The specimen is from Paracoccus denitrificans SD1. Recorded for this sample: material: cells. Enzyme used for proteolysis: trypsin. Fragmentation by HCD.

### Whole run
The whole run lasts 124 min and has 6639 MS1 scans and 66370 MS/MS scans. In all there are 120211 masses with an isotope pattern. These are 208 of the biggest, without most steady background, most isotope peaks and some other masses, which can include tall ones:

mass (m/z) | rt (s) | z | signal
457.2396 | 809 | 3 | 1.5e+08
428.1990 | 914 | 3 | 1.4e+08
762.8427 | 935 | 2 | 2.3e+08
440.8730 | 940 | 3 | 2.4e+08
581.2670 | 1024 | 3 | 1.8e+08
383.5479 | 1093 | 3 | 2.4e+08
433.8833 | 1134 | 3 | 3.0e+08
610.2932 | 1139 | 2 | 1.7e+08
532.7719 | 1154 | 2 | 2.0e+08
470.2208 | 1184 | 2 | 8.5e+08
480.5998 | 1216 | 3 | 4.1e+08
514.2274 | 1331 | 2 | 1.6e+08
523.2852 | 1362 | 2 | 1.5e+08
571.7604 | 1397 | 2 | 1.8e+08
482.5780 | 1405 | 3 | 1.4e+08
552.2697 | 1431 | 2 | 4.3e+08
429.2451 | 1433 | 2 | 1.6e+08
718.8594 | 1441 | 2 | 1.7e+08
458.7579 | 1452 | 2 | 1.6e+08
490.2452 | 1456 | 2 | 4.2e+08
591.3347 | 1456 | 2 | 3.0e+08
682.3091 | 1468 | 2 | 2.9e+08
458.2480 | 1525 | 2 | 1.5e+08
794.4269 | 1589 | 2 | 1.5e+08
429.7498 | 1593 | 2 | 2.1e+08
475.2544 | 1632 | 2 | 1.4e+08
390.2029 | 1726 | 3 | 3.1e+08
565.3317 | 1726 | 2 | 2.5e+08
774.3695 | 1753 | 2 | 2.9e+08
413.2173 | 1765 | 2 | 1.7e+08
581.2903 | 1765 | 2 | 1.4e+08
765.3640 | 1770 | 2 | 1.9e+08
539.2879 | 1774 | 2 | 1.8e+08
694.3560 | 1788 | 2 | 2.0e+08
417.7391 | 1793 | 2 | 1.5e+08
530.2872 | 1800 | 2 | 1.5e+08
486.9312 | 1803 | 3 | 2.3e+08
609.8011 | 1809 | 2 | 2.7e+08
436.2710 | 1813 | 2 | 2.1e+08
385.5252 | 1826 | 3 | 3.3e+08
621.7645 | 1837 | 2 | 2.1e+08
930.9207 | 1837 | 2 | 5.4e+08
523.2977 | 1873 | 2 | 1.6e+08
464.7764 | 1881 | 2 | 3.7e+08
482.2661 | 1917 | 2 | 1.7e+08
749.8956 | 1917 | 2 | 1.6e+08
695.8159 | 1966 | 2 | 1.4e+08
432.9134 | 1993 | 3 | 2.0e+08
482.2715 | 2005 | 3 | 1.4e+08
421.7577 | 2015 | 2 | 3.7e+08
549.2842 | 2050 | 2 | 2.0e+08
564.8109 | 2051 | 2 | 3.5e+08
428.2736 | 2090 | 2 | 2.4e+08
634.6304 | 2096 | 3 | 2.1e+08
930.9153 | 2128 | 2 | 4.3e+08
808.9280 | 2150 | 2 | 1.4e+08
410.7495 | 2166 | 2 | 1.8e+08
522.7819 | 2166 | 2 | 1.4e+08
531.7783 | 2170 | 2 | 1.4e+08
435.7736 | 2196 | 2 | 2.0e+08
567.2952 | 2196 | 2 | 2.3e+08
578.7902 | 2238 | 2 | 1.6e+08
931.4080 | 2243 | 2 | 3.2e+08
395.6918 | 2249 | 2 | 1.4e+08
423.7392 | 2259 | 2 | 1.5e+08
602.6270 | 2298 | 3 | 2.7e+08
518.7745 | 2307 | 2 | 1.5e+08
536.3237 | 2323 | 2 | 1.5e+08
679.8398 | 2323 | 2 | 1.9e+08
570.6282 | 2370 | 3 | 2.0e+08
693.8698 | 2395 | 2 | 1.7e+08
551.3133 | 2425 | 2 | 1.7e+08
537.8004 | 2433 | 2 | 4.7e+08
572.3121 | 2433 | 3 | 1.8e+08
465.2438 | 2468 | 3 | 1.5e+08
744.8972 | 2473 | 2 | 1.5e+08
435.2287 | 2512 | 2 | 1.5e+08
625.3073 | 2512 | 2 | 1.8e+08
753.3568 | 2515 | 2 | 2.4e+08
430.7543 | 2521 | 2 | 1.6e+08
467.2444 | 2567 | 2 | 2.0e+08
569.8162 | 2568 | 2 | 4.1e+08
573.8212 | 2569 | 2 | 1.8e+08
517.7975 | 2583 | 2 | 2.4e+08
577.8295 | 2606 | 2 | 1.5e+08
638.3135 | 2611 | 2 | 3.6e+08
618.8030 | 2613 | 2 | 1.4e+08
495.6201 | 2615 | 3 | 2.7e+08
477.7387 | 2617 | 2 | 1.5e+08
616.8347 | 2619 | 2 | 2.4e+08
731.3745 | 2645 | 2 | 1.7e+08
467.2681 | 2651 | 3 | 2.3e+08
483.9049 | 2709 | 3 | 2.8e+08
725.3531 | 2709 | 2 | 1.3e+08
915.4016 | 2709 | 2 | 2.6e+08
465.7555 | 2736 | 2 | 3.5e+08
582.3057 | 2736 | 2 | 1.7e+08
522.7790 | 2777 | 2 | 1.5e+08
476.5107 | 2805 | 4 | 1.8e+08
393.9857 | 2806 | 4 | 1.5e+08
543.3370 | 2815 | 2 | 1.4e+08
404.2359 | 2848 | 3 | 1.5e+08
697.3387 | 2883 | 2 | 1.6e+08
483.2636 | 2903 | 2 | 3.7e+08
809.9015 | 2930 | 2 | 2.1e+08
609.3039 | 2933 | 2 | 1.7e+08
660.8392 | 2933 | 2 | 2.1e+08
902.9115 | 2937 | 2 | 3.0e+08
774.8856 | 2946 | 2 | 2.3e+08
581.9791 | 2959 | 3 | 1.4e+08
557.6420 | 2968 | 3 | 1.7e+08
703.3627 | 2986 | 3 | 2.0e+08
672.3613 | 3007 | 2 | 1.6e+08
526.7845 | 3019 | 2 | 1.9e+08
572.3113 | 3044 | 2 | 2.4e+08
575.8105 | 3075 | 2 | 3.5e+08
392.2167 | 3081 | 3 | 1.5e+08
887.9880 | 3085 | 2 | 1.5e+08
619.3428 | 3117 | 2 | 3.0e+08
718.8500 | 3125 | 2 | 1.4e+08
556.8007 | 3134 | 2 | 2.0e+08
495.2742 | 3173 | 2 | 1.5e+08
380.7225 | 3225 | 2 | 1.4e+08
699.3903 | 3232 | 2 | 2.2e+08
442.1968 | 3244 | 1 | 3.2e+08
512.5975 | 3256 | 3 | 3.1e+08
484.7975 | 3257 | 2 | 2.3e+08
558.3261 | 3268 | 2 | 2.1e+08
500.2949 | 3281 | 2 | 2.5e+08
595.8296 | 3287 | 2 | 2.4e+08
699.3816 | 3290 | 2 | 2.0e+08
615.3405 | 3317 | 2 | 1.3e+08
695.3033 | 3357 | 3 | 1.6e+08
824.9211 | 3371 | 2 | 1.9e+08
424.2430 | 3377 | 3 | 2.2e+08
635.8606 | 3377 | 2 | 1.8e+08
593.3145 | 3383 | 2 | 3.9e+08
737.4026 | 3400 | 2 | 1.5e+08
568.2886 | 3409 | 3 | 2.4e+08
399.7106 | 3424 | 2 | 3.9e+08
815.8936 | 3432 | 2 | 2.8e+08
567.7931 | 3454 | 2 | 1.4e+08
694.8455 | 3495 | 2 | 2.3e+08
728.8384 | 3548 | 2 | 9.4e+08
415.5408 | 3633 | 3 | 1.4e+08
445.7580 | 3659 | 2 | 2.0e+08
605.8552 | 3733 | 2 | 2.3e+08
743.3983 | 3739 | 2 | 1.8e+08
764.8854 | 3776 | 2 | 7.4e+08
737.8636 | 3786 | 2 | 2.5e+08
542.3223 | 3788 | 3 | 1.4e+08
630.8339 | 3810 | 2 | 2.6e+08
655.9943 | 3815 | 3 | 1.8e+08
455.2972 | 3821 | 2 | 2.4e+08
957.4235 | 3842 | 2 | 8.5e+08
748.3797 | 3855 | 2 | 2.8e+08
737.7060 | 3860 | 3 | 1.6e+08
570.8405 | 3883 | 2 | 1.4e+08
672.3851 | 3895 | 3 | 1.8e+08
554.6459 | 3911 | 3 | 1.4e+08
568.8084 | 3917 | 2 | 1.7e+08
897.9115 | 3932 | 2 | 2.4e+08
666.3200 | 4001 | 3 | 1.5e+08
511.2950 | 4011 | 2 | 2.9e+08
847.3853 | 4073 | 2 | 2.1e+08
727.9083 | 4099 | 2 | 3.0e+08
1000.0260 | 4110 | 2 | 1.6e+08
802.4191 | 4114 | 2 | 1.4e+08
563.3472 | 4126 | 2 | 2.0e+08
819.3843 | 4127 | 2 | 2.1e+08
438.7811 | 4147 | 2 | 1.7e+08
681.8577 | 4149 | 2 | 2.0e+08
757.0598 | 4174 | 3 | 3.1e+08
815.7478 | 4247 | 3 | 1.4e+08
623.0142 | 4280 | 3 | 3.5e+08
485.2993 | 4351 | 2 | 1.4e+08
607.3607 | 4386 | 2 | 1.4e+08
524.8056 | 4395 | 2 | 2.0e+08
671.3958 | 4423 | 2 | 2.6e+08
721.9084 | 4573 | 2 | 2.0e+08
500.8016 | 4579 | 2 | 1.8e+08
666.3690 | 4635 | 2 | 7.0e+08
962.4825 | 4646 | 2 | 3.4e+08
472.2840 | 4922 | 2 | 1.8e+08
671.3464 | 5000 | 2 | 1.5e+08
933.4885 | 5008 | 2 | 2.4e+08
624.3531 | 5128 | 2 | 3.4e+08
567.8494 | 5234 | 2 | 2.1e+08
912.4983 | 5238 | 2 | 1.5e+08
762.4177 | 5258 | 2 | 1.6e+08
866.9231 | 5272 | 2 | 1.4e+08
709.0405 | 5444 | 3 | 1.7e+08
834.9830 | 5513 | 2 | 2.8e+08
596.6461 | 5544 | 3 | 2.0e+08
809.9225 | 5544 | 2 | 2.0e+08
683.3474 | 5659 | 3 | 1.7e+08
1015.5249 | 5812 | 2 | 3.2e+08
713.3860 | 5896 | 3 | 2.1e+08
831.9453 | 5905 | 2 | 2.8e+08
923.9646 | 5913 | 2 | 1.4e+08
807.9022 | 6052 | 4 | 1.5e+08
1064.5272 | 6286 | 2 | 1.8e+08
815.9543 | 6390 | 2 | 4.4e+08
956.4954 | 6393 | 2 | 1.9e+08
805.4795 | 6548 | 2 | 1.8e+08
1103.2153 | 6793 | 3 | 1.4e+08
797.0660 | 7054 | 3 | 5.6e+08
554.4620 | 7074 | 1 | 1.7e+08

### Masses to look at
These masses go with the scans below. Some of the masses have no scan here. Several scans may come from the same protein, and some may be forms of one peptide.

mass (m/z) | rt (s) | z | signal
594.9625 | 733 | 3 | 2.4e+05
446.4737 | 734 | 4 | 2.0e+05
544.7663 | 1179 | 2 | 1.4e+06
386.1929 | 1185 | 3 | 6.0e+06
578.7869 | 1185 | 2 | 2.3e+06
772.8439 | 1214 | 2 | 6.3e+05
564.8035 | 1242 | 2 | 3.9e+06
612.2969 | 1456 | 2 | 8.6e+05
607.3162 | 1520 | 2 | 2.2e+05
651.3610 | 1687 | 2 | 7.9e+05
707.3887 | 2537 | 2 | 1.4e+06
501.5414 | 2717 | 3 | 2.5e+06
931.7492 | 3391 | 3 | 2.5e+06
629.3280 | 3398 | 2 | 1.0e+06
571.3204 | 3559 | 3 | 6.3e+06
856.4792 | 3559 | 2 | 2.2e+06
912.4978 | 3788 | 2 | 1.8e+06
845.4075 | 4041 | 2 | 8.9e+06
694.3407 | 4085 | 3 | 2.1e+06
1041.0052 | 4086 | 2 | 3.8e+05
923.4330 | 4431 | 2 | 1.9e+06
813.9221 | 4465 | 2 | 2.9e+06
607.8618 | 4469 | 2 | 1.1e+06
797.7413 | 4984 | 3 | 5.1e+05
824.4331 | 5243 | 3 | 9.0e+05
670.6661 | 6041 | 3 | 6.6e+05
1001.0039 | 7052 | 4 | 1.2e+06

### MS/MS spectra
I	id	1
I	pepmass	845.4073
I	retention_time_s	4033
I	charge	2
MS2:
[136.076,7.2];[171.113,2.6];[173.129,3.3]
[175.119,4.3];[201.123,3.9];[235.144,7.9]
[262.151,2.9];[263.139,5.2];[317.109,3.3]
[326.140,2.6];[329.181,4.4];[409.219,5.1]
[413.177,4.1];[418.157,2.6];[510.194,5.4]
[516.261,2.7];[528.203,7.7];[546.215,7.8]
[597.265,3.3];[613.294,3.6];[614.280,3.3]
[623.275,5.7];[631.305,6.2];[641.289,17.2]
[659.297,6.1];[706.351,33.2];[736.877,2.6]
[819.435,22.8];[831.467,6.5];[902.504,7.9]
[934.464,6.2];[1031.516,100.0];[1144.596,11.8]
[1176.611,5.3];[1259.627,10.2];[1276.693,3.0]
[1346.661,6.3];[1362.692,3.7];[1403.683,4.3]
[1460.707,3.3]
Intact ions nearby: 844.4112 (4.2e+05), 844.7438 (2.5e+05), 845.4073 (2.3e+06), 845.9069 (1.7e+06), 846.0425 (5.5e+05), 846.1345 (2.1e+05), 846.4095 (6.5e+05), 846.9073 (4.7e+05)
Peptide call: AGTGGSDLPDLPAEFSR, confident
Fragment ions: 1031.516 (y9) | 706.351 (y6) | 819.435 (y7) | 641.289 (b8-H2O) | 1144.596 (y10) | 1259.627 (y11) | 546.215 (b7) | 528.203 (b7-H2O) | 1346.661 (y12) | 934.464 (y8) | 631.305 (a8) | 659.297 (b8) | 409.219 (y3) | 1403.683 (y13) | 175.119 (y1) | 413.177 (b6-H2O) | 317.109 (int(GGSD)) | 1460.707 (y14) | 262.151 (y2) | 516.261 (y9^2)

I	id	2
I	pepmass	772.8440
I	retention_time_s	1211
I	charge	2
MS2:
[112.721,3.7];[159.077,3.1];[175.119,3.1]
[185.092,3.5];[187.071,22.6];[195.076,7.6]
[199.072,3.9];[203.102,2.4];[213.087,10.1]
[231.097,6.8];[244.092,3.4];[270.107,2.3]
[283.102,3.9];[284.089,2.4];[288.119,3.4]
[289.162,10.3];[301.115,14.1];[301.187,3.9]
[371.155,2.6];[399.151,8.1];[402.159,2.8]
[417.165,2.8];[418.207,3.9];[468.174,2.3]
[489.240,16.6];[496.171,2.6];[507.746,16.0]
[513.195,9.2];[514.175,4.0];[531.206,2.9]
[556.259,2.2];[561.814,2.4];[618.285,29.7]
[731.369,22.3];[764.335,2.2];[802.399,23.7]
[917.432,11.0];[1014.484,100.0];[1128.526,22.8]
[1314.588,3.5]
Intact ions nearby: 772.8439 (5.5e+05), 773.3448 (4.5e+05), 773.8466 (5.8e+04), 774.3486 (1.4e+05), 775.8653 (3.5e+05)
Peptide call: ETGENPDAIEAENR, confident
Fragment ions: 1014.484 (y9) | 618.285 (y5) | 802.399 (y7) | 1128.526 (y10) | 187.071 (int(GE)) | 731.369 (y6) | 489.240 (y4) | 507.746 (y9^2) | 301.115 (int(GEN)) | 917.432 (y8) | 289.162 (y2) | 213.087 (b2-H2O) | 513.195 (b5-H2O) | 399.151 (b4-H2O) | 231.097 (b2) | 514.175 (b5-NH3) | 283.102 (int(GEN-H2O)) | 418.207 (y3) | 1314.588 (y12) | 244.092 (int(EN)) | 288.119 (b3) | 159.077 (int(TG)) | 175.119 (y1) | 531.206 (b5) | 417.165 (b4) | 402.159 (int(TGEN)) | 203.102 (a2) | 270.107 (b3-H2O) | 764.335 (precursor-NH3^2) | 556.259 (y10-NH3^2)

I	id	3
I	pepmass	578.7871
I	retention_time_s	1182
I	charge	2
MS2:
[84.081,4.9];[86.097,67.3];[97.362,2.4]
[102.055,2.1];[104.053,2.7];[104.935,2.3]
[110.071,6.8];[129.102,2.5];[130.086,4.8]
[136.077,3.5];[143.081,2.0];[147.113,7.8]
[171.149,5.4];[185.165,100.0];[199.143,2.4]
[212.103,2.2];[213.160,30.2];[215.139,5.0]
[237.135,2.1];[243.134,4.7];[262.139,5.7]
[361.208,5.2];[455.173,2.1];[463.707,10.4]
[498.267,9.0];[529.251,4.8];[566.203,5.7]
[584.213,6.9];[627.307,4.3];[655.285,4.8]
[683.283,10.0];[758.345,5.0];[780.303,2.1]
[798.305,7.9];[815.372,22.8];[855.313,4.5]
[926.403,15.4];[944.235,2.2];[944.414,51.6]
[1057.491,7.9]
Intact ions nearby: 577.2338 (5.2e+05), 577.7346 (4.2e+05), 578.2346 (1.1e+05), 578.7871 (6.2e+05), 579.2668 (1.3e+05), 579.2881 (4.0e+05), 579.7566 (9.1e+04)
Peptide call: VIEGMEHVDK, confident
Fragment ions: 185.165 (a2) | 86.097 (imm(L/I)) | 944.414 (y8) | 213.160 (b2) | 815.372 (y7) | 926.403 (y8-H2O) | 463.707 (y8-H2O^2) | 498.267 (y4) | 1057.491 (y9) | 147.113 (y1) | 110.071 (imm(H)) | 262.139 (y2) | 361.208 (y3) | 758.345 (y6) | 215.139 (int(IE-CO)) | 84.081 (imm(K-NH3)) | 130.086 (y1-NH3) | 529.251 (y9^2) | 243.134 (int(IE)) | 627.307 (y5) | 104.053 (imm(M)) | 129.102 (y1-H2O) | 237.135 (int(HV)) | 455.173 (int(GMEH)) | 102.055 (imm(E))

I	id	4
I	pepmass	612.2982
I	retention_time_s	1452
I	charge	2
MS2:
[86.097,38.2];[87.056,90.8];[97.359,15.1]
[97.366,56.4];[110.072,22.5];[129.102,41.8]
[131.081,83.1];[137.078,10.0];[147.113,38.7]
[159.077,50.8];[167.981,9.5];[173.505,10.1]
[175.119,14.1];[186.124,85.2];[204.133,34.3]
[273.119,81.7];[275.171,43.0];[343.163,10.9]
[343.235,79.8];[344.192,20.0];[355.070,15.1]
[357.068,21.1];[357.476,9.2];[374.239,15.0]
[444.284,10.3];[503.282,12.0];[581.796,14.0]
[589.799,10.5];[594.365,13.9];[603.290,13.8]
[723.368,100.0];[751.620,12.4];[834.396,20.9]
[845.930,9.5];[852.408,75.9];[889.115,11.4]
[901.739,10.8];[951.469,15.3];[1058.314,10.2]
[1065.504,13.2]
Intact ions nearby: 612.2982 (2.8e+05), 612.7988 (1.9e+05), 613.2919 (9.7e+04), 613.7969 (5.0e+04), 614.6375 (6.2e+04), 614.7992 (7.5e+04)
Peptide call: SANVEGYEVAGK, confident
Fragment ions: 723.368 (y7) | 87.056 (imm(N)) | 186.124 (y2-H2O) | 131.081 (a2) | 273.119 (b3) | 852.408 (y8) | 159.077 (b2) | 275.171 (y3) | 129.102 (y1-H2O) | 147.113 (y1) | 204.133 (y2) | 834.396 (y8-H2O) | 951.469 (y9) | 374.239 (y4) | 603.290 (precursor-H2O^2) | 503.282 (y5) | 343.163 (int(NVE))

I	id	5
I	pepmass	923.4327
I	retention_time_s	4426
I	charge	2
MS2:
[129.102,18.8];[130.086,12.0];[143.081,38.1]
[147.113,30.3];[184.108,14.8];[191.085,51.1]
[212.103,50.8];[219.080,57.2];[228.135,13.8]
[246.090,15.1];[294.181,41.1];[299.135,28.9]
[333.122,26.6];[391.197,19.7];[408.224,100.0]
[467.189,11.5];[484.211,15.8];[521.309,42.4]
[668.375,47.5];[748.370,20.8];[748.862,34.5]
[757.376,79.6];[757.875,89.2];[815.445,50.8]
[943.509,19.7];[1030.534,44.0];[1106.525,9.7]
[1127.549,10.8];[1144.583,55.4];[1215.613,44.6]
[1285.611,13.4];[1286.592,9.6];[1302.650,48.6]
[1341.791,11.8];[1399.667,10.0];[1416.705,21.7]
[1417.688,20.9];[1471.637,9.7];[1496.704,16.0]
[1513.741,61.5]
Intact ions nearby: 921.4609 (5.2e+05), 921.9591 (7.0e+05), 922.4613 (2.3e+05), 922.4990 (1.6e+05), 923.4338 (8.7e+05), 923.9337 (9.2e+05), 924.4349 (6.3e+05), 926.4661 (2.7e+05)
Peptide call: SMNPNSANSQFFINFK, confident
Fragment ions: 408.224 (y3) | 757.875 (y13^2 isotope) | 757.376 (y13^2) | 1513.741 (y13) | 219.080 (b2) | 1144.583 (y9) | 191.085 (a2) | 212.103 (int(NP)) | 815.445 (y6) | 1302.650 (y11) | 668.375 (y5) | 1215.613 (y10) | 1030.534 (y8) | 521.309 (y4) | 294.181 (y2) | 748.862 (y13-NH3^2) | 147.113 (y1) | 299.135 (int(PNS)) | 333.122 (b3) | 748.370 (y13-H2O^2) | 943.509 (y7) | 391.197 (y3-NH3) | 129.102 (y1-H2O) | 1496.704 (y13-NH3) | 484.211 (int(PNSAN)) | 246.090 (int(MN)) | 184.108 (int(NP-CO)) | 228.135 (int(IN)) | 1285.611 (y11-NH3) | 130.086 (y1-NH3) | 1127.549 (y9-NH3) | 1399.667 (y12-NH3)

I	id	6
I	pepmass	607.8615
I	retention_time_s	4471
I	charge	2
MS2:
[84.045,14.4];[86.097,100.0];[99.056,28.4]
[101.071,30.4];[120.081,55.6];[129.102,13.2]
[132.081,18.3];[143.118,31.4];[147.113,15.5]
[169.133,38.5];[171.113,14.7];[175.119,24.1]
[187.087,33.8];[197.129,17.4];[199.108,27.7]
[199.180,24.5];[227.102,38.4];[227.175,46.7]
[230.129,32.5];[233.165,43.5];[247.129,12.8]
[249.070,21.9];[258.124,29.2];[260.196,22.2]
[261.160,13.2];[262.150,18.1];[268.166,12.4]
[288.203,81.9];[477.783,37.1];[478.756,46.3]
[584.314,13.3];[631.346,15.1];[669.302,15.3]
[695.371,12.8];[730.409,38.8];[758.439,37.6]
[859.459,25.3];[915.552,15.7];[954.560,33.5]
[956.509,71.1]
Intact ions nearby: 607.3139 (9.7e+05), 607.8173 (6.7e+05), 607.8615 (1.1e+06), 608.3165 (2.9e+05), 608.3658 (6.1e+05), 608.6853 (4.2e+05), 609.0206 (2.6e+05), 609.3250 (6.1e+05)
Peptide call: IFPVAQAIDLK, fairly confident
Fragment ions: 86.097 (imm(L/I)) | 120.081 (imm(F)) | 233.165 (a2) | 758.439 (y7) | 477.783 (y9^2) | 954.560 (y9) | 101.071 (imm(Q)) | 260.196 (y2) | 147.113 (y1) | 84.045 (imm(Q-NH3)) | 129.102 (y1-H2O) | 261.160 (b2) | 268.166 (int(PVA))

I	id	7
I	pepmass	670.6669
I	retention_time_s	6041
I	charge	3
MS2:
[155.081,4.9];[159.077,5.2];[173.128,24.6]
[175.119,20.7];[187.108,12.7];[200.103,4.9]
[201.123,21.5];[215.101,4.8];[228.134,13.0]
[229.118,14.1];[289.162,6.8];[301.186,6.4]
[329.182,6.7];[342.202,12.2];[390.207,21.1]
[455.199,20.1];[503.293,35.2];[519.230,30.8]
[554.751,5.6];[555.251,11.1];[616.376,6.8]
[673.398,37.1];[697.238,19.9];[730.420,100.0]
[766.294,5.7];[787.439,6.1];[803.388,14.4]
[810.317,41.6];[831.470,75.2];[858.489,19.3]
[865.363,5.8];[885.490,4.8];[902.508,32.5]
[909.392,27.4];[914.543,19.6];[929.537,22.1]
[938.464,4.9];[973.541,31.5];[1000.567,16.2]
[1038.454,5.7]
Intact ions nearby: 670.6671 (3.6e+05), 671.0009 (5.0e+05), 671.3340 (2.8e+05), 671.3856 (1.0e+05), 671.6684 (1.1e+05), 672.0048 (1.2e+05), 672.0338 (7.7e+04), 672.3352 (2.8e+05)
Peptide call: no peptide assigned

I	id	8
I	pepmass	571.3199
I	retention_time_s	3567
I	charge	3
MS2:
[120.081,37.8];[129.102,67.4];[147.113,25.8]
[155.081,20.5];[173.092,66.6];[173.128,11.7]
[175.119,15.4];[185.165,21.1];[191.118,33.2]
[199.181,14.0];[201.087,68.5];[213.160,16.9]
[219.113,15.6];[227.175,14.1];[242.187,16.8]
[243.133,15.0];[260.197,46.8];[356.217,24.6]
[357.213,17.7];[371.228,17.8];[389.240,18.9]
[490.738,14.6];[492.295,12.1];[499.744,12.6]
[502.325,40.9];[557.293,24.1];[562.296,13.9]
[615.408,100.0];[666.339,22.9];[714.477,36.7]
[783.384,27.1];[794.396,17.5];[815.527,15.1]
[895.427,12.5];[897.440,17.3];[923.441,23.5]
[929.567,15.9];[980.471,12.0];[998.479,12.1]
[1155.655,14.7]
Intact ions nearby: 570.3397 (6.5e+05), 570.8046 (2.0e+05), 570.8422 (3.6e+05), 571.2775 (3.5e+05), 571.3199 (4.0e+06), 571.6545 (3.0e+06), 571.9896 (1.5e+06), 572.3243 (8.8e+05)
Peptide call: AEIKDPENTVIIELK, confident
Fragment ions: 615.408 (y5) | 201.087 (b2) | 129.102 (y1-H2O) | 173.092 (a2) | 260.197 (y2) | 502.325 (y4) | 714.477 (y6) | 783.384 (b7) | 147.113 (y1) | 356.217 (int(IIE)) | 557.293 (b5) | 185.165 (int(VI-CO)) | 389.240 (y3) | 371.228 (y3-H2O) | 357.213 (int(IKD)) | 897.440 (b8) | 213.160 (int(VI)) | 242.187 (y2-H2O) | 929.567 (y8) | 815.527 (y7) | 243.133 (int(EI)) | 1155.655 (y10) | 490.738 (b9-H2O^2) | 227.175 (int(II)) | 199.181 (int(II-CO)) | 499.744 (b9^2) | 998.479 (b9) | 980.471 (b9-H2O)

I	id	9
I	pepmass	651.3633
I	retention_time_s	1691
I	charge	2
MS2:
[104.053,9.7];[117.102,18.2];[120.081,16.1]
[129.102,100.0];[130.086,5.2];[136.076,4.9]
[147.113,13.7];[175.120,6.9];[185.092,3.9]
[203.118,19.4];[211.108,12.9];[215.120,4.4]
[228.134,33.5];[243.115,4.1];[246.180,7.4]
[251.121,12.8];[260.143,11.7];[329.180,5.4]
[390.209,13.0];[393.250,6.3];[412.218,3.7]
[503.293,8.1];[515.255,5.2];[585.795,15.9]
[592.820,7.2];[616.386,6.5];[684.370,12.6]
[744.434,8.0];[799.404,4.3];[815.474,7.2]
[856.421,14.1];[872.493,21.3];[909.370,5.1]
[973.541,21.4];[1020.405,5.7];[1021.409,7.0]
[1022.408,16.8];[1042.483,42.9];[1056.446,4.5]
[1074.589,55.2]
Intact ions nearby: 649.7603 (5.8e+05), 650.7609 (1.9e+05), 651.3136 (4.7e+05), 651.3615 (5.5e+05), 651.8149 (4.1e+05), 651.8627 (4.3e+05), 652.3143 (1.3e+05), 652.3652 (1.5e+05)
Peptide call: VQTTGAQIISQR, confident
Fragment ions: 1074.589 (y10) | 228.134 (b2) | 973.541 (y9) | 872.493 (y8) | 390.209 (y3) | 211.108 (b2-NH3) | 503.293 (y4) | 744.434 (y6) | 815.474 (y7) | 592.820 (y11-H2O^2) | 175.120 (y1) | 329.180 (b3) | 412.218 (b4-H2O)

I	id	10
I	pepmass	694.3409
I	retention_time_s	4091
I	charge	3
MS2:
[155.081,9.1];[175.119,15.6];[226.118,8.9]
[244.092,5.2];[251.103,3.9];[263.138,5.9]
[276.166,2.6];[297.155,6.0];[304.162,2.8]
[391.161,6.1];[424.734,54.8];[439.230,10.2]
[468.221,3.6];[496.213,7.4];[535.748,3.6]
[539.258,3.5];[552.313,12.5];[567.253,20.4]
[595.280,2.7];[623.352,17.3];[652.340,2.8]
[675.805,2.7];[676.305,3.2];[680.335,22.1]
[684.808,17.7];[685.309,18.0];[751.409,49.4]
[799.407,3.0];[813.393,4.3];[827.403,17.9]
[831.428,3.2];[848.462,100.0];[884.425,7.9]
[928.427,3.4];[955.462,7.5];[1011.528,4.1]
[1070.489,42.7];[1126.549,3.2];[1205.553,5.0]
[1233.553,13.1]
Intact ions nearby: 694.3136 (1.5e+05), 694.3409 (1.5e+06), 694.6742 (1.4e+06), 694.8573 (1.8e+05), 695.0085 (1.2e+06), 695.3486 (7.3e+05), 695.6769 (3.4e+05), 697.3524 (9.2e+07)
Peptide call: AADTHALFGADYPGAALYTR, confident
Fragment ions: 848.462 (y8) | 424.734 (y8^2) | 751.409 (y7) | 1070.489 (b11) | 680.335 (b7) | 567.253 (b6) | 685.309 (b14-H2O^2) | 827.403 (b8) | 623.352 (y5) | 175.119 (y1) | 1233.553 (b12) | 552.313 (y4) | 439.230 (y3) | 155.081 (int(PG)) | 226.118 (int(PGA)) | 884.425 (b9) | 955.462 (b10) | 496.213 (b5) | 391.161 (int(FGAD)) | 297.155 (int(PGAA)) | 244.092 (int(GAD)) | 1205.553 (a12) | 1011.528 (y9) | 535.748 (b11^2) | 468.221 (a5) | 539.258 (a6) | 831.428 (y8-NH3) | 1126.549 (y10) | 799.407 (a8) | 652.340 (a7) | 276.166 (y2)

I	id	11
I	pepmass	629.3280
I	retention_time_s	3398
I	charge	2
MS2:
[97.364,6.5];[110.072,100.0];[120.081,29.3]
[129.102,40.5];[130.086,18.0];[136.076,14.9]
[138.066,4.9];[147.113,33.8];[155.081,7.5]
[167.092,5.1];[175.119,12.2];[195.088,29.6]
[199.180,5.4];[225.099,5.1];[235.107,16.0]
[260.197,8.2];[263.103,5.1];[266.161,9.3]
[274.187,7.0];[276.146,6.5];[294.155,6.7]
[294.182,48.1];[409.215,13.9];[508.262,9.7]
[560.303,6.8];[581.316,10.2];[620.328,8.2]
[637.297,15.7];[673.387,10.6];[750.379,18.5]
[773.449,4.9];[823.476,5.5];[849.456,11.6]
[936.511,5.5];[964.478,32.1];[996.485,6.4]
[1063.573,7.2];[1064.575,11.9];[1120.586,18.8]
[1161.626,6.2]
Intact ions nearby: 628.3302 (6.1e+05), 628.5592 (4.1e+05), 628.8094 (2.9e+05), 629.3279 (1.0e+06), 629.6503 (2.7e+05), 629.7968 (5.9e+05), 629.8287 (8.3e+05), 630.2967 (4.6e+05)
Peptide call: HGVDVELVDFK, confident
Fragment ions: 110.072 (imm(H)) | 294.182 (y2) | 129.102 (y1-H2O) | 147.113 (y1) | 964.478 (b9) | 195.088 (b2) | 120.081 (imm(F)) | 1120.586 (y10) | 750.379 (b7) | 130.086 (y1-NH3) | 235.107 (int(DF-CO)) | 637.297 (b6) | 409.215 (y3) | 849.456 (b8) | 266.161 (a3) | 620.328 (precursor-H2O^2) | 1063.573 (y9) | 294.155 (b3) | 276.146 (b3-H2O) | 167.092 (a2) | 263.103 (int(DF))

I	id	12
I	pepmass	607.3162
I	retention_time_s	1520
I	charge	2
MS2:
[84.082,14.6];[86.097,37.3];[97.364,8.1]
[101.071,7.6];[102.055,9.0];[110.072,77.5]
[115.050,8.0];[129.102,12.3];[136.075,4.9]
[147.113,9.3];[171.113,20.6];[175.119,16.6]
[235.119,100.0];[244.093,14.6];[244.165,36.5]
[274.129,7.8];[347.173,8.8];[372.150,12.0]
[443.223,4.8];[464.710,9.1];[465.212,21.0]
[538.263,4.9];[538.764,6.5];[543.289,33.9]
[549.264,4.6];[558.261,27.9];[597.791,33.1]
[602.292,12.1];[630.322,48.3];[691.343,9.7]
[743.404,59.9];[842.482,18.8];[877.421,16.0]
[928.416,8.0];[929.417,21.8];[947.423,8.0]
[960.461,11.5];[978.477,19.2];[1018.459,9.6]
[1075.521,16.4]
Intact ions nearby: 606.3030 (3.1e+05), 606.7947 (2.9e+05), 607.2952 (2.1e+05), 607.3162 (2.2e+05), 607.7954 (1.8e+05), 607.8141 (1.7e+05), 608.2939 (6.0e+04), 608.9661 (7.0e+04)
Peptide call: GGEQVLSPEAAR, fairly confident
Fragment ions: 743.404 (y7) | 630.322 (y6) | 86.097 (imm(L/I)) | 543.289 (y5) | 842.482 (y8) | 175.119 (y1) | 244.093 (b3) | 372.150 (b4) | 102.055 (imm(E)) | 115.050 (b2) | 101.071 (imm(Q))

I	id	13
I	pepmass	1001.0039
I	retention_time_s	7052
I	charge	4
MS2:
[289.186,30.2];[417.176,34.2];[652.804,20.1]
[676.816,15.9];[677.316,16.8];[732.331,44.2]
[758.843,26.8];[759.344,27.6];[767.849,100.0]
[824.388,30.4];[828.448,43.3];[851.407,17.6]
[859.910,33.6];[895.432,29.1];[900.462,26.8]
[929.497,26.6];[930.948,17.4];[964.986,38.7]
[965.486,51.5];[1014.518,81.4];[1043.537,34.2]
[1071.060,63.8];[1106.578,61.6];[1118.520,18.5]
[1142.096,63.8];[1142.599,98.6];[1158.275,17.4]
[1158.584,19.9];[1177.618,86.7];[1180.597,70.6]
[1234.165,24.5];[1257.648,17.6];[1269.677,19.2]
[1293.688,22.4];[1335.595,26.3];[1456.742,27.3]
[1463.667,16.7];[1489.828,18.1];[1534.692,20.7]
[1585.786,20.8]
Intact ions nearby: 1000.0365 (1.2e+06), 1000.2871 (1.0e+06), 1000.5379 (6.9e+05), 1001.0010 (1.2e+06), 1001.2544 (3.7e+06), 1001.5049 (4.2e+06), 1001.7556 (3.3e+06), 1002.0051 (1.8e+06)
Peptide call: TEWLDQHPEQAQALAAAIVETLEYIHNTPAEEIAAK, confident
Fragment ions: 767.849 (b13^2) | 1142.599 (y21^2 isotope) | 1177.618 (y22^2) | 1014.518 (y18^2) | 1180.597 (y11) | 1071.060 (y19^2) | 1142.096 (y21^2) | 1106.578 (y20^2) | 965.486 (y17^2 isotope) | 732.331 (b12^2) | 828.448 (y8) | 964.986 (y17^2) | 1043.537 (y10) | 417.176 (b3) | 859.910 (b15^2) | 824.388 (b14^2) | 289.186 (y3) | 895.432 (b16^2) | 759.344 (b13-NH3^2) | 1456.742 (y13) | 758.843 (b13-H2O^2) | 900.462 (y16^2) | 929.497 (y9) | 1335.595 (b11) | 1234.165 (y23^2) | 1293.688 (y12) | 1585.786 (y14) | 1534.692 (b13) | 1269.677 (y24^2) | 1257.648 (y34^3) | 930.948 (b17^2) | 1463.667 (b12)

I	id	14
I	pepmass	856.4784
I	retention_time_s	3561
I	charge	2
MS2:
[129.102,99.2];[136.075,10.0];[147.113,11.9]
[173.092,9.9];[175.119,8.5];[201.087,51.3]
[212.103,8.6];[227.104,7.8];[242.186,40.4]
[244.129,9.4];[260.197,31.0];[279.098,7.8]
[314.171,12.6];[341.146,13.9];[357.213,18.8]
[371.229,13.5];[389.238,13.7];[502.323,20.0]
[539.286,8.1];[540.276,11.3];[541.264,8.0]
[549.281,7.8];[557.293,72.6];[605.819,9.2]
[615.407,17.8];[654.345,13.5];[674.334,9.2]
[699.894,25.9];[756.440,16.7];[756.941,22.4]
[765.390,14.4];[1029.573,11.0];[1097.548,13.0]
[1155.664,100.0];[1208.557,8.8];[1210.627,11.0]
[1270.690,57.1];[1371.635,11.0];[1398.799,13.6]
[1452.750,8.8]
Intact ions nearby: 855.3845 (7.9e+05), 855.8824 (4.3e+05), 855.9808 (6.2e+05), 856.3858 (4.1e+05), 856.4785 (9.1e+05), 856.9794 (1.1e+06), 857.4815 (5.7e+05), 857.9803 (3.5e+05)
Same neutral mass as scan 8, at another charge and at about the same time. Recurring here: that scan's b2, b5, y1, y2, y3, y4, y5 and y10.
Peptide call: AEIKDPENTVIIELK, confident
Fragment ions: 1155.664 (y10) | 129.102 (y1-H2O) | 557.293 (b5) | 1270.690 (y11) | 201.087 (b2) | 242.186 (y2-H2O) | 260.197 (y2) | 699.894 (y12^2) | 756.941 (y13^2 isotope) | 502.323 (y4) | 357.213 (int(IKD)) | 615.407 (y5) | 756.440 (y13^2) | 341.146 (int(PEN)) | 389.238 (y3) | 371.229 (y3-H2O) | 654.345 (b6) | 1097.548 (b10) | 314.171 (b3) | 147.113 (y1) | 1210.627 (b11) | 173.092 (a2) | 244.129 (int(KD)) | 605.819 (b11^2) | 1452.750 (b13) | 539.286 (b5-H2O) | 541.264 (int(PENTV)) | 549.281 (b10^2) | 227.104 (int(PE))

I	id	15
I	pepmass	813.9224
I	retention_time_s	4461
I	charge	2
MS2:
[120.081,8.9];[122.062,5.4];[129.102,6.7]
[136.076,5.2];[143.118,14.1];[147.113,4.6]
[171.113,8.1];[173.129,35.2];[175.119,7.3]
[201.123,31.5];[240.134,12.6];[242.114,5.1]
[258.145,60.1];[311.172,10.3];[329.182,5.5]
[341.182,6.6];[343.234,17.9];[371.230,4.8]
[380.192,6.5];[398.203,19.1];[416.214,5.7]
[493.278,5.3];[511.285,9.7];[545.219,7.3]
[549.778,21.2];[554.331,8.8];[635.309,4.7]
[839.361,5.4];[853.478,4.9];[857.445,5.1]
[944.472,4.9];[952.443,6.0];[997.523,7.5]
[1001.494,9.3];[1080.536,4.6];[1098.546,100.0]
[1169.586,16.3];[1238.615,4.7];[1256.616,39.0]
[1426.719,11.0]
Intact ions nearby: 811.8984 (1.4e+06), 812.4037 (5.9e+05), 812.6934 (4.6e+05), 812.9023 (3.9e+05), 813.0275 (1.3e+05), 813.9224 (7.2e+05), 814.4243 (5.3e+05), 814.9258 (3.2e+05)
Peptide call: TVGISAPGSSTDFFLK, confident
Fragment ions: 1098.546 (y10) | 258.145 (b3) | 1256.616 (y12) | 173.129 (a2) | 201.123 (b2) | 549.778 (y10^2) | 343.234 (a4) | 1169.586 (y11) | 143.118 (int(GI-CO)) | 240.134 (b3-H2O) | 1426.719 (y14) | 511.285 (b6-H2O) | 1001.494 (y9) | 120.081 (imm(F)) | 554.331 (y4) | 171.113 (int(GI)) | 545.219 (int(PGSSTD)) | 129.102 (y1-H2O) | 329.182 (int(GISA)) | 857.445 (b10) | 242.114 (int(PGS)) | 944.472 (y8) | 371.230 (b4) | 1238.615 (y12-H2O) | 147.113 (y1) | 1080.536 (y10-H2O)

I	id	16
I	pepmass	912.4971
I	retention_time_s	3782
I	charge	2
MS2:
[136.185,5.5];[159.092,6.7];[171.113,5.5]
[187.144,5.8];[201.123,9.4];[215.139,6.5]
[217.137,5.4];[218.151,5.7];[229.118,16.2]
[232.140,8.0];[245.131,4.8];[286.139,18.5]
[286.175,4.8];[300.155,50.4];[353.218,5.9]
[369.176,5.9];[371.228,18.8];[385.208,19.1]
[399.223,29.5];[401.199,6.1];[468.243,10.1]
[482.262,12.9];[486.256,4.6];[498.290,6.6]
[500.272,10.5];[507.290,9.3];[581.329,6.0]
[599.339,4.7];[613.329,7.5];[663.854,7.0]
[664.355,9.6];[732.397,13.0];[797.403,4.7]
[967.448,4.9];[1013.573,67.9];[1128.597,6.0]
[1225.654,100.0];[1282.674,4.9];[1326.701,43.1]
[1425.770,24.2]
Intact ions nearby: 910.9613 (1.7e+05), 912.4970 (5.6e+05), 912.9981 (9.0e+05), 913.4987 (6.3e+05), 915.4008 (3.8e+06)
Peptide call: IDAVVTPDPAITQLQSR, confident
Fragment ions: 1225.654 (y11) | 1013.573 (y9) | 300.155 (b3) | 1326.701 (y12) | 399.223 (b4) | 1425.770 (y13) | 385.208 (int(DAVV)) | 371.228 (a4) | 286.139 (int(DAV)) | 229.118 (b2) | 732.397 (y6) | 664.355 (y12^2 isotope) | 201.123 (a2) | 507.290 (y9^2) | 613.329 (y11^2) | 663.854 (y12^2) | 498.290 (b5) | 215.139 (int(IT)) | 581.329 (b6-H2O) | 1128.597 (y10) | 187.144 (int(IT-CO)) | 171.113 (int(AV)) | 286.175 (int(AIT)) | 599.339 (b6)

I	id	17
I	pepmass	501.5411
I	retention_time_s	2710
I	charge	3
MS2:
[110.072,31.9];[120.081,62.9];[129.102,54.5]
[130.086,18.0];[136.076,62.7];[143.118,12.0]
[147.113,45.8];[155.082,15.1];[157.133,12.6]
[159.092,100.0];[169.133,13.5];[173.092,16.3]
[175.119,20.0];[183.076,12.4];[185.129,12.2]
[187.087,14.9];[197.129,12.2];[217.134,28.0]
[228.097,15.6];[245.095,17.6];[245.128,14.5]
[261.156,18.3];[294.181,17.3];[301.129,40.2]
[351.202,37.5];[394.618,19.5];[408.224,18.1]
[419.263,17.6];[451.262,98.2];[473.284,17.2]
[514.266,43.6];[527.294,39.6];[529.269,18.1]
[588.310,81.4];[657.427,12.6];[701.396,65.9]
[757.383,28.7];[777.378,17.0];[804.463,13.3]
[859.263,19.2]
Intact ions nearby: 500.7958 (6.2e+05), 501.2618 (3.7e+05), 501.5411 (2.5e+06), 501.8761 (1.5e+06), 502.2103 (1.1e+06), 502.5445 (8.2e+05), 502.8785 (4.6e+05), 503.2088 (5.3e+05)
Peptide call: unassigned

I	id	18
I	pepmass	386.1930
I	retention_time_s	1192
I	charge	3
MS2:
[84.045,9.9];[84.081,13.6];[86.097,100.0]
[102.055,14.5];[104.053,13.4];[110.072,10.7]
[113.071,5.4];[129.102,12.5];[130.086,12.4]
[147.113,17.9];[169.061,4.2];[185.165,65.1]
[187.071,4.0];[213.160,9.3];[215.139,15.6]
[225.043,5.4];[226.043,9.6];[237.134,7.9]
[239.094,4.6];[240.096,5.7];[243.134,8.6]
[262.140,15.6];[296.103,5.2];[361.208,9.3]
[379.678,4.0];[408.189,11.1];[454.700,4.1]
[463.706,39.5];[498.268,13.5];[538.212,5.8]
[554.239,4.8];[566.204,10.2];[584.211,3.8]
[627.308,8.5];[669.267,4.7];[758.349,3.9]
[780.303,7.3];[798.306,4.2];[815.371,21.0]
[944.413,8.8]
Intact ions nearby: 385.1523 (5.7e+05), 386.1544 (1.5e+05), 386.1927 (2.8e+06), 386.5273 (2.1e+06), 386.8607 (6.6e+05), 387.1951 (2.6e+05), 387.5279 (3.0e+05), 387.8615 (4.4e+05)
Same neutral mass as scan 3, at another charge and at about the same time. Shared peaks include scan 3's y1, y2, y3, y4, y5, y6, y7 and y8.
Peptide call: VIEGMEHVDK, confident
Fragment ions: 86.097 (imm(L/I)) | 185.165 (a2) | 463.706 (y8-H2O^2) | 815.371 (y7) | 147.113 (y1) | 215.139 (int(IE-CO)) | 262.140 (y2) | 102.055 (imm(E)) | 84.081 (imm(K-NH3)) | 498.268 (y4) | 104.053 (imm(M)) | 129.102 (y1-H2O) | 130.086 (y1-NH3) | 408.189 (y7^2) | 110.072 (imm(H)) | 84.045 (imm(E-H2O)) | 213.160 (b2) | 361.208 (y3) | 944.413 (y8) | 243.134 (int(IE)) | 627.308 (y5) | 237.134 (int(HV)) | 169.061 (int(EG-H2O)) | 379.678 (y6^2) | 187.071 (int(EG)) | 758.349 (y6)

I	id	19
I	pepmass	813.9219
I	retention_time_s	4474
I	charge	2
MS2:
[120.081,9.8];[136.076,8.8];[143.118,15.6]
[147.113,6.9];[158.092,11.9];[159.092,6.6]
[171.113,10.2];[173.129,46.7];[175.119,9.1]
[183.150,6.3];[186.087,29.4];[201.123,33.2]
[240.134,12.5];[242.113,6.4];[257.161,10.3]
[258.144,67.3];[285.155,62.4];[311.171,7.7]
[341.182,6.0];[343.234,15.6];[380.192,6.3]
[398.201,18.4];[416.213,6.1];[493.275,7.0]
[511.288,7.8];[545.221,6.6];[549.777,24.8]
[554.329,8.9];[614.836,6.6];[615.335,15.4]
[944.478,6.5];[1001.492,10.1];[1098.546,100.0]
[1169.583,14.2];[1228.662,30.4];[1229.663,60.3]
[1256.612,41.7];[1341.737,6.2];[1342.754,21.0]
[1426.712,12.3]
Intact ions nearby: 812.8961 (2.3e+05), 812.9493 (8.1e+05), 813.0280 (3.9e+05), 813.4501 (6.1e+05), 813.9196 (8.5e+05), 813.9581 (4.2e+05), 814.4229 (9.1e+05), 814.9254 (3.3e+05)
Same precursor as scan 15 and at about the same time. The peaks in common include that scan's y4, y8, y9, y10, y10^2, y11, y12 and y14.
Peptide call: TVGISAPGSSTDFFLK, confident
Fragment ions: 1098.546 (y10) | 258.144 (b3) | 173.129 (a2) | 1256.612 (y12) | 201.123 (b2) | 549.777 (y10^2) | 143.118 (int(GI-CO)) | 1169.583 (y11) | 240.134 (b3-H2O) | 1426.712 (y14) | 171.113 (int(GI)) | 1001.492 (y9) | 120.081 (imm(F)) | 554.329 (y4) | 511.288 (b6-H2O) | 147.113 (y1) | 545.221 (int(PGSSTD)) | 944.478 (y8) | 242.113 (int(PGS))

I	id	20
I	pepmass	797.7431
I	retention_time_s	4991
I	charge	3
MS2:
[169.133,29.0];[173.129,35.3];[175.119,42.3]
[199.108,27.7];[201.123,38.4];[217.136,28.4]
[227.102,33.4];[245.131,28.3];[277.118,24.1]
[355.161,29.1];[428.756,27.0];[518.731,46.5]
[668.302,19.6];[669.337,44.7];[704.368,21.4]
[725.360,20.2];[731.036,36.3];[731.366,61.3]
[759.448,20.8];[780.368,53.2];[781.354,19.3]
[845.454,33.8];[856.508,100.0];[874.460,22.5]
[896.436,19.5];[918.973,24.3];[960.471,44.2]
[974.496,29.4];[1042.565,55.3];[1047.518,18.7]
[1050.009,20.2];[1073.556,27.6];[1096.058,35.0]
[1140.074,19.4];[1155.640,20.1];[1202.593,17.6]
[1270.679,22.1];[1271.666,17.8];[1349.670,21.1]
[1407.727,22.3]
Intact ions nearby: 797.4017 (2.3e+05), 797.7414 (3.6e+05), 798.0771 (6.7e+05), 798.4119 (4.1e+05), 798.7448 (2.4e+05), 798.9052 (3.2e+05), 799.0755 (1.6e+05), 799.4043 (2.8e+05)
Peptide call: ISPEQMQAVHDIGEPGLLFGPR, fairly confident
Fragment ions: 856.508 (y8) | 731.366 (y20^3 isotope) | 1042.565 (y10) | 175.119 (y1) | 201.123 (b2) | 731.036 (y20^3) | 173.129 (a2) | 1096.058 (y20^2) | 227.102 (int(PE)) | 974.496 (y18-NH3^2) | 355.161 (int(PEQ)) | 199.108 (int(PE-CO)) | 428.756 (y8^2) | 918.973 (y17^2) | 1407.727 (y13) | 1270.679 (y12) | 704.368 (y13^2) | 1349.670 (b12) | 759.448 (y7) | 1155.640 (y11) | 668.302 (b6-H2O) | 1047.518 (y19^2)

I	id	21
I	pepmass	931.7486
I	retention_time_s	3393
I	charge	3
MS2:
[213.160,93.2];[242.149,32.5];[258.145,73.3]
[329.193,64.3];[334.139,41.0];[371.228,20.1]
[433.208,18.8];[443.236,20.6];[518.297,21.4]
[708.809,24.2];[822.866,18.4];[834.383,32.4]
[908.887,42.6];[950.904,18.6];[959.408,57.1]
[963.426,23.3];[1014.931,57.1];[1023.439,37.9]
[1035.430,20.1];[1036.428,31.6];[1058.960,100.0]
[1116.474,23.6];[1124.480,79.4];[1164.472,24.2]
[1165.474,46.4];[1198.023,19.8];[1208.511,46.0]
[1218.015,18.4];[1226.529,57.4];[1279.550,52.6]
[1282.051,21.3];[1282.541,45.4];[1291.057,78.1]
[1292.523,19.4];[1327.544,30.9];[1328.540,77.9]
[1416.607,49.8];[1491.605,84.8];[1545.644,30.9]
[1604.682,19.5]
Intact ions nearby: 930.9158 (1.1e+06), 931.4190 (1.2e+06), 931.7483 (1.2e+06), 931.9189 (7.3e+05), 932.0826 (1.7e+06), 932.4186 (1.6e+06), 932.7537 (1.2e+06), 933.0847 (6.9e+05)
Peptide call: VIEGFMAQTGDVEHANMENNYNPGR, confident
Fragment ions: 1058.960 (y19^2) | 213.160 (b2) | 1124.480 (y20^2) | 1291.057 (y23^2) | 329.193 (y3) | 1226.529 (y22^2) | 1014.931 (y18-NH3^2) | 959.408 (y17^2) | 1279.550 (y11) | 1416.607 (y12) | 1208.511 (y10) | 1282.541 (y23-NH3^2) | 908.887 (y16^2) | 334.139 (int(EGF)) | 1023.439 (y18^2) | 834.383 (y7) | 1545.644 (y13) | 708.809 (y12^2) | 963.426 (y8) | 1282.051 (y23-H2O^2) | 443.236 (y4) | 1198.023 (y21^2) | 950.904 (y17-NH3^2) | 822.866 (y14^2) | 1218.015 (y22-NH3^2)

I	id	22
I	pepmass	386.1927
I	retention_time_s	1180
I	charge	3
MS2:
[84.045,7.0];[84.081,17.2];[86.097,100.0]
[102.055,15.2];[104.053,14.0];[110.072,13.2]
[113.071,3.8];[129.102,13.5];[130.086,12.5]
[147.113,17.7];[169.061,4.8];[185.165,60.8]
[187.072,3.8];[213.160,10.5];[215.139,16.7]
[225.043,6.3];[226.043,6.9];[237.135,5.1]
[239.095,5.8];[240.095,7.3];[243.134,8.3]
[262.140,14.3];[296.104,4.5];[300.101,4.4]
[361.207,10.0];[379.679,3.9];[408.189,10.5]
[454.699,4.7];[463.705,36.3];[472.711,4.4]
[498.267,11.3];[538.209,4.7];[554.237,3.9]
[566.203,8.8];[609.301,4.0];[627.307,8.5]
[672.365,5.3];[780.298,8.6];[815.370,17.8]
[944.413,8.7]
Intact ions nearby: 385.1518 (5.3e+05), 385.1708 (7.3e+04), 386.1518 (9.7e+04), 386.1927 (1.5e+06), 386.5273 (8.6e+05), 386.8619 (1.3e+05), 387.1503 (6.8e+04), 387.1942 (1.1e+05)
The same precursor as scan 18 and at about the same time. Recurring here: scan 18's y2, y3, y4, y5, y6^2, y7, y7^2 and y8.
Peptide call: VIEGMEHVDK, confident
Fragment ions: 86.097 (imm(L/I)) | 185.165 (a2) | 463.705 (y8-H2O^2) | 815.370 (y7) | 147.113 (y1) | 84.081 (imm(K-NH3)) | 215.139 (int(IE-CO)) | 102.055 (imm(E)) | 262.140 (y2) | 104.053 (imm(M)) | 129.102 (y1-H2O) | 110.072 (imm(H)) | 130.086 (y1-NH3) | 498.267 (y4) | 213.160 (b2) | 408.189 (y7^2) | 361.207 (y3) | 944.413 (y8) | 627.307 (y5) | 243.134 (int(IE)) | 84.045 (imm(E-H2O)) | 237.135 (int(HV)) | 169.061 (int(EG-H2O)) | 472.711 (y8^2) | 609.301 (y5-H2O) | 379.679 (y6^2) | 187.072 (int(EG))

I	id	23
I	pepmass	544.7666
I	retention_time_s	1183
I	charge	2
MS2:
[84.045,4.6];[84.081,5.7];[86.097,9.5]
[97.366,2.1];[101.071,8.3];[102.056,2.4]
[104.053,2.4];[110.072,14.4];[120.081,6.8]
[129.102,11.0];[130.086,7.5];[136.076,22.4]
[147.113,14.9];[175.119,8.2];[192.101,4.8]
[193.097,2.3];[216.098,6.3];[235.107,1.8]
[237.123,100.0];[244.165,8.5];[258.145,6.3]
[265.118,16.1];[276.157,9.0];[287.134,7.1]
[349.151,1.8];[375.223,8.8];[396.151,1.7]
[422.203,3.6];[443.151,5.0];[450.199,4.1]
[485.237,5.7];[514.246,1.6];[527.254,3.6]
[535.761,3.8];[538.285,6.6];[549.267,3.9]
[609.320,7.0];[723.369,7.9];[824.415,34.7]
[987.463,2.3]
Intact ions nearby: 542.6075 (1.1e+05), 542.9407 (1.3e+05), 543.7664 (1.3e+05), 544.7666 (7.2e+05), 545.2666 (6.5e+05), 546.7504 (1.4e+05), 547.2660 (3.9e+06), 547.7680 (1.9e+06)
Peptide call: TYTNAYVEK, confident
Fragment ions: 237.123 (a2) | 824.415 (y7) | 136.076 (imm(Y)) | 265.118 (b2) | 147.113 (y1) | 129.102 (y1-H2O) | 276.157 (y2) | 375.223 (y3) | 723.369 (y6) | 130.086 (y1-NH3) | 287.134 (int(TNA)) | 609.320 (y5) | 538.285 (y4) | 216.098 (int(TN)) | 258.145 (y2-H2O) | 485.237 (y8-H2O^2) | 84.081 (imm(K-NH3)) | 84.045 (imm(E-H2O)) | 450.199 (int(YTNA)) | 535.761 (precursor-H2O^2) | 102.056 (imm(E)) | 987.463 (y8) | 235.107 (int(AY)) | 349.151 (int(NAY))

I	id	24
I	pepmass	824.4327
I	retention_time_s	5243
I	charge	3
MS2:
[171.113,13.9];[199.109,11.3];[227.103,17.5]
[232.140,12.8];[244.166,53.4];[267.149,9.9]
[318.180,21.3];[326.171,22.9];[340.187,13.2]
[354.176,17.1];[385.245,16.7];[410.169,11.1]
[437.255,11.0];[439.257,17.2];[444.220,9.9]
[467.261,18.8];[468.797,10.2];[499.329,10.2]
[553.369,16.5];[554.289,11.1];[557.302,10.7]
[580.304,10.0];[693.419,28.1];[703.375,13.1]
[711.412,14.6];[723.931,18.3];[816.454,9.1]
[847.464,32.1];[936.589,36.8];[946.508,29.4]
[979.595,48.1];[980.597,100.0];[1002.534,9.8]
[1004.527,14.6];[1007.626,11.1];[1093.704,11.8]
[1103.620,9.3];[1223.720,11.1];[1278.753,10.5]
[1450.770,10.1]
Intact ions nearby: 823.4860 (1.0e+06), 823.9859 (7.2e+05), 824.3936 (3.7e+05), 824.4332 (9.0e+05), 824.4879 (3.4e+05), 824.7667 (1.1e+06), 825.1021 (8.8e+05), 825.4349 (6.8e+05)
Peptide call: LGFFDPTPIEMSEAPTGKPLVPK, fairly confident
Fragment ions: 244.166 (y2) | 936.589 (y9) | 847.464 (y16^2) | 946.508 (y18^2) | 318.180 (b3) | 553.369 (y5) | 171.113 (b2) | 340.187 (int(PIE)) | 410.169 (int(FFD)) | 1007.626 (y10) | 468.797 (y9^2)
Further peaks fit a co-eluting peptide: ISPAGQIPVLILPDGR, charge 2, m/z 823.48; its peaks: 232.140 (y2) | 444.220 (y4) | 554.289 (b6) | 557.302 (y5) | 979.595 (y9)

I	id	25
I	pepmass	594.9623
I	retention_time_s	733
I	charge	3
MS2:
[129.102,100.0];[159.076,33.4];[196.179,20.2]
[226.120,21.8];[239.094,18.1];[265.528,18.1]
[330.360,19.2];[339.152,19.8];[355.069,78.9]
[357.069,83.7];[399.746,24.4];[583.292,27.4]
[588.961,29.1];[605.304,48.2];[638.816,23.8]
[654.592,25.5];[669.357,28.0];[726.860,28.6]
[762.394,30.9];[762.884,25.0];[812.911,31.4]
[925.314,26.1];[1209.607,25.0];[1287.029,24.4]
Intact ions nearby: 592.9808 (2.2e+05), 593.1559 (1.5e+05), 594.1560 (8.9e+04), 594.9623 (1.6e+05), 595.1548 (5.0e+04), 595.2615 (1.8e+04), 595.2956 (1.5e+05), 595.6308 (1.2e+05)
Peptide call: TGTADKPRPTGGYYGNK, fairly confident
Fragment ions: 129.102 (y1-H2O) | 605.304 (y11^2) | 159.076 (b2) | 812.911 (y15^2) | 762.394 (y14^2) | 588.961 (precursor-H2O^3) | 726.860 (y13^2) | 669.357 (y12^2) | 1209.607 (y11)

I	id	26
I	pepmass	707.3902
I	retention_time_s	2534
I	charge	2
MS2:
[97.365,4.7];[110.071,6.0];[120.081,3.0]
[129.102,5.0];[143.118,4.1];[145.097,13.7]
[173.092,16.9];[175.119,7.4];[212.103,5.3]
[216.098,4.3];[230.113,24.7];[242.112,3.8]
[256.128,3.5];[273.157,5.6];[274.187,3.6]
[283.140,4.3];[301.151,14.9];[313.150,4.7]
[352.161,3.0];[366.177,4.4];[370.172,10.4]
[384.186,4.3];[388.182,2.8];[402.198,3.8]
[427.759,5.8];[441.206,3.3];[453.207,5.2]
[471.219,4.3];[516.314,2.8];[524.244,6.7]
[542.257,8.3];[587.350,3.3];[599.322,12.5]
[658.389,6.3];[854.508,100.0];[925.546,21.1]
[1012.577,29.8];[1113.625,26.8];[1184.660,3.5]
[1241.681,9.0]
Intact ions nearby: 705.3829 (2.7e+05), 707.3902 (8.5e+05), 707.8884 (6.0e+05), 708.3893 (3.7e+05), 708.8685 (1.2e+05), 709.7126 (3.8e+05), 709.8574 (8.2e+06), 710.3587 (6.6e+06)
Peptide call: TAGATSAPVAAEVIR, confident
Fragment ions: 854.508 (y8) | 1012.577 (y10) | 1113.625 (y11) | 230.113 (b3) | 925.546 (y9) | 173.092 (b2) | 301.151 (b4) | 145.097 (a2) | 1241.681 (y13) | 542.257 (b7-H2O) | 175.119 (y1) | 658.389 (y6) | 427.759 (y8^2) | 273.157 (a4) | 212.103 (b3-H2O) | 384.186 (b5-H2O) | 283.140 (b4-H2O) | 471.219 (b6-H2O) | 402.198 (b5) | 1184.660 (y12) | 256.128 (int(SAP)) | 587.350 (y5) | 516.314 (y4)

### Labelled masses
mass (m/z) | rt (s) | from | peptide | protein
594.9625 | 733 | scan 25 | TGTADKPRPTGGYYGNK | Peptidoglycan glycosyltransferase (A1AZK3)
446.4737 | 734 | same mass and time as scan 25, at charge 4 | TGTADKPRPTGGYYGNK | Peptidoglycan glycosyltransferase (A1AZK3)
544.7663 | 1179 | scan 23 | TYTNAYVEK | Substrate-binding region of ABC-type glycine betaine transport system (A1BBP7)
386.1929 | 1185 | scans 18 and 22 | VIEGMEHVDK | Peptidyl-prolyl cis-trans isomerase (A1B3B7)
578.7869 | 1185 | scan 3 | VIEGMEHVDK | Peptidyl-prolyl cis-trans isomerase (A1B3B7)
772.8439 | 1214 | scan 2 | ETGENPDAIEAENR | Peptidoglycan glycosyltransferase (A1AZK3)
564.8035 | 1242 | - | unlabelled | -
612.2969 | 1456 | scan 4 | SANVEGYEVAGK | Peptidoglycan glycosyltransferase (A1AZK3)
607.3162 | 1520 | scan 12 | GGEQVLSPEAAR | Peptidoglycan glycosyltransferase (A1AZK3)
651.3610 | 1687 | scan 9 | VQTTGAQIISQR | Peptidoglycan glycosyltransferase (A1AZK3)
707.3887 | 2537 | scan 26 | TAGATSAPVAAEVIR | Peptidoglycan glycosyltransferase (A1AZK3)
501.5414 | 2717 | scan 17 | unlabelled | -
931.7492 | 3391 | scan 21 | VIEGFMAQTGDVEHANMENNYNPGR | Peptidyl-prolyl cis-trans isomerase (A1B3B7)
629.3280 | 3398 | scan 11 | HGVDVELVDFK | Substrate-binding region of ABC-type glycine betaine transport system (A1BBP7)
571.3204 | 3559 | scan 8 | AEIKDPENTVIIELK | Peptidyl-prolyl cis-trans isomerase (A1B3B7)
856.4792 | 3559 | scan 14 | AEIKDPENTVIIELK | Peptidyl-prolyl cis-trans isomerase (A1B3B7)
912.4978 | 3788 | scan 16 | IDAVVTPDPAITQLQSR | Substrate-binding region of ABC-type glycine betaine transport system (A1BBP7)
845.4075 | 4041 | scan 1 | AGTGGSDLPDLPAEFSR | Peptidyl-prolyl cis-trans isomerase (A1B3B7)
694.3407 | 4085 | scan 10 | AADTHALFGADYPGAALYTR | Substrate-binding region of ABC-type glycine betaine transport system (A1BBP7)
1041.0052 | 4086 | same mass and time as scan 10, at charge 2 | AADTHALFGADYPGAALYTR | Substrate-binding region of ABC-type glycine betaine transport system (A1BBP7)
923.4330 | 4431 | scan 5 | SMNPNSANSQFFINFK | Peptidyl-prolyl cis-trans isomerase (A1B3B7)
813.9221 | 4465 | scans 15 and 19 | TVGISAPGSSTDFFLK | Substrate-binding region of ABC-type glycine betaine transport system (A1BBP7)
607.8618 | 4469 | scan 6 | IFPVAQAIDLK | Peptidoglycan glycosyltransferase (A1AZK3)
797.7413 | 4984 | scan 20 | ISPEQMQAVHDIGEPGLLFGPR | Peptidoglycan glycosyltransferase (A1AZK3)
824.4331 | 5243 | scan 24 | LGFFDPTPIEMSEAPTGKPLVPK | Peptidoglycan glycosyltransferase (A1AZK3)
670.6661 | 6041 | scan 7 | unlabelled | -
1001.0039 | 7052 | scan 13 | TEWLDQHPEQAQALAAAIVETLEYIHNTPAEEIAAK | Substrate-binding region of ABC-type glycine betaine transport system (A1BBP7)

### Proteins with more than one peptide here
- Scans 1, 3, 5, 8, 14, 18, 21 and 22: 5 peptides of Peptidyl-prolyl cis-trans isomerase (Pden_1917, A1B3B7). These scans cover residues 2-16, 53-94, 107-122 and 137-146 of its 169 residues.
- Scans 2, 4, 6, 9, 12, 20, 24, 25 and 26: 9 peptides of Peptidoglycan glycosyltransferase (Pden_0585, A1AZK3). These scans cover residues 17-30, 80-91, 157-178, 317-327, 392-414, 463-474, 491-519 and 555-569 of its 601 residues.
- Scans 10, 11, 13, 15, 16, 19 and 23: 6 peptides of Substrate-binding region of ABC-type glycine betaine transport system (Pden_4881, A1BBP7). These scans cover residues 51-61, 129-144, 177-193, 206-261 and 320-328 of its 333 residues.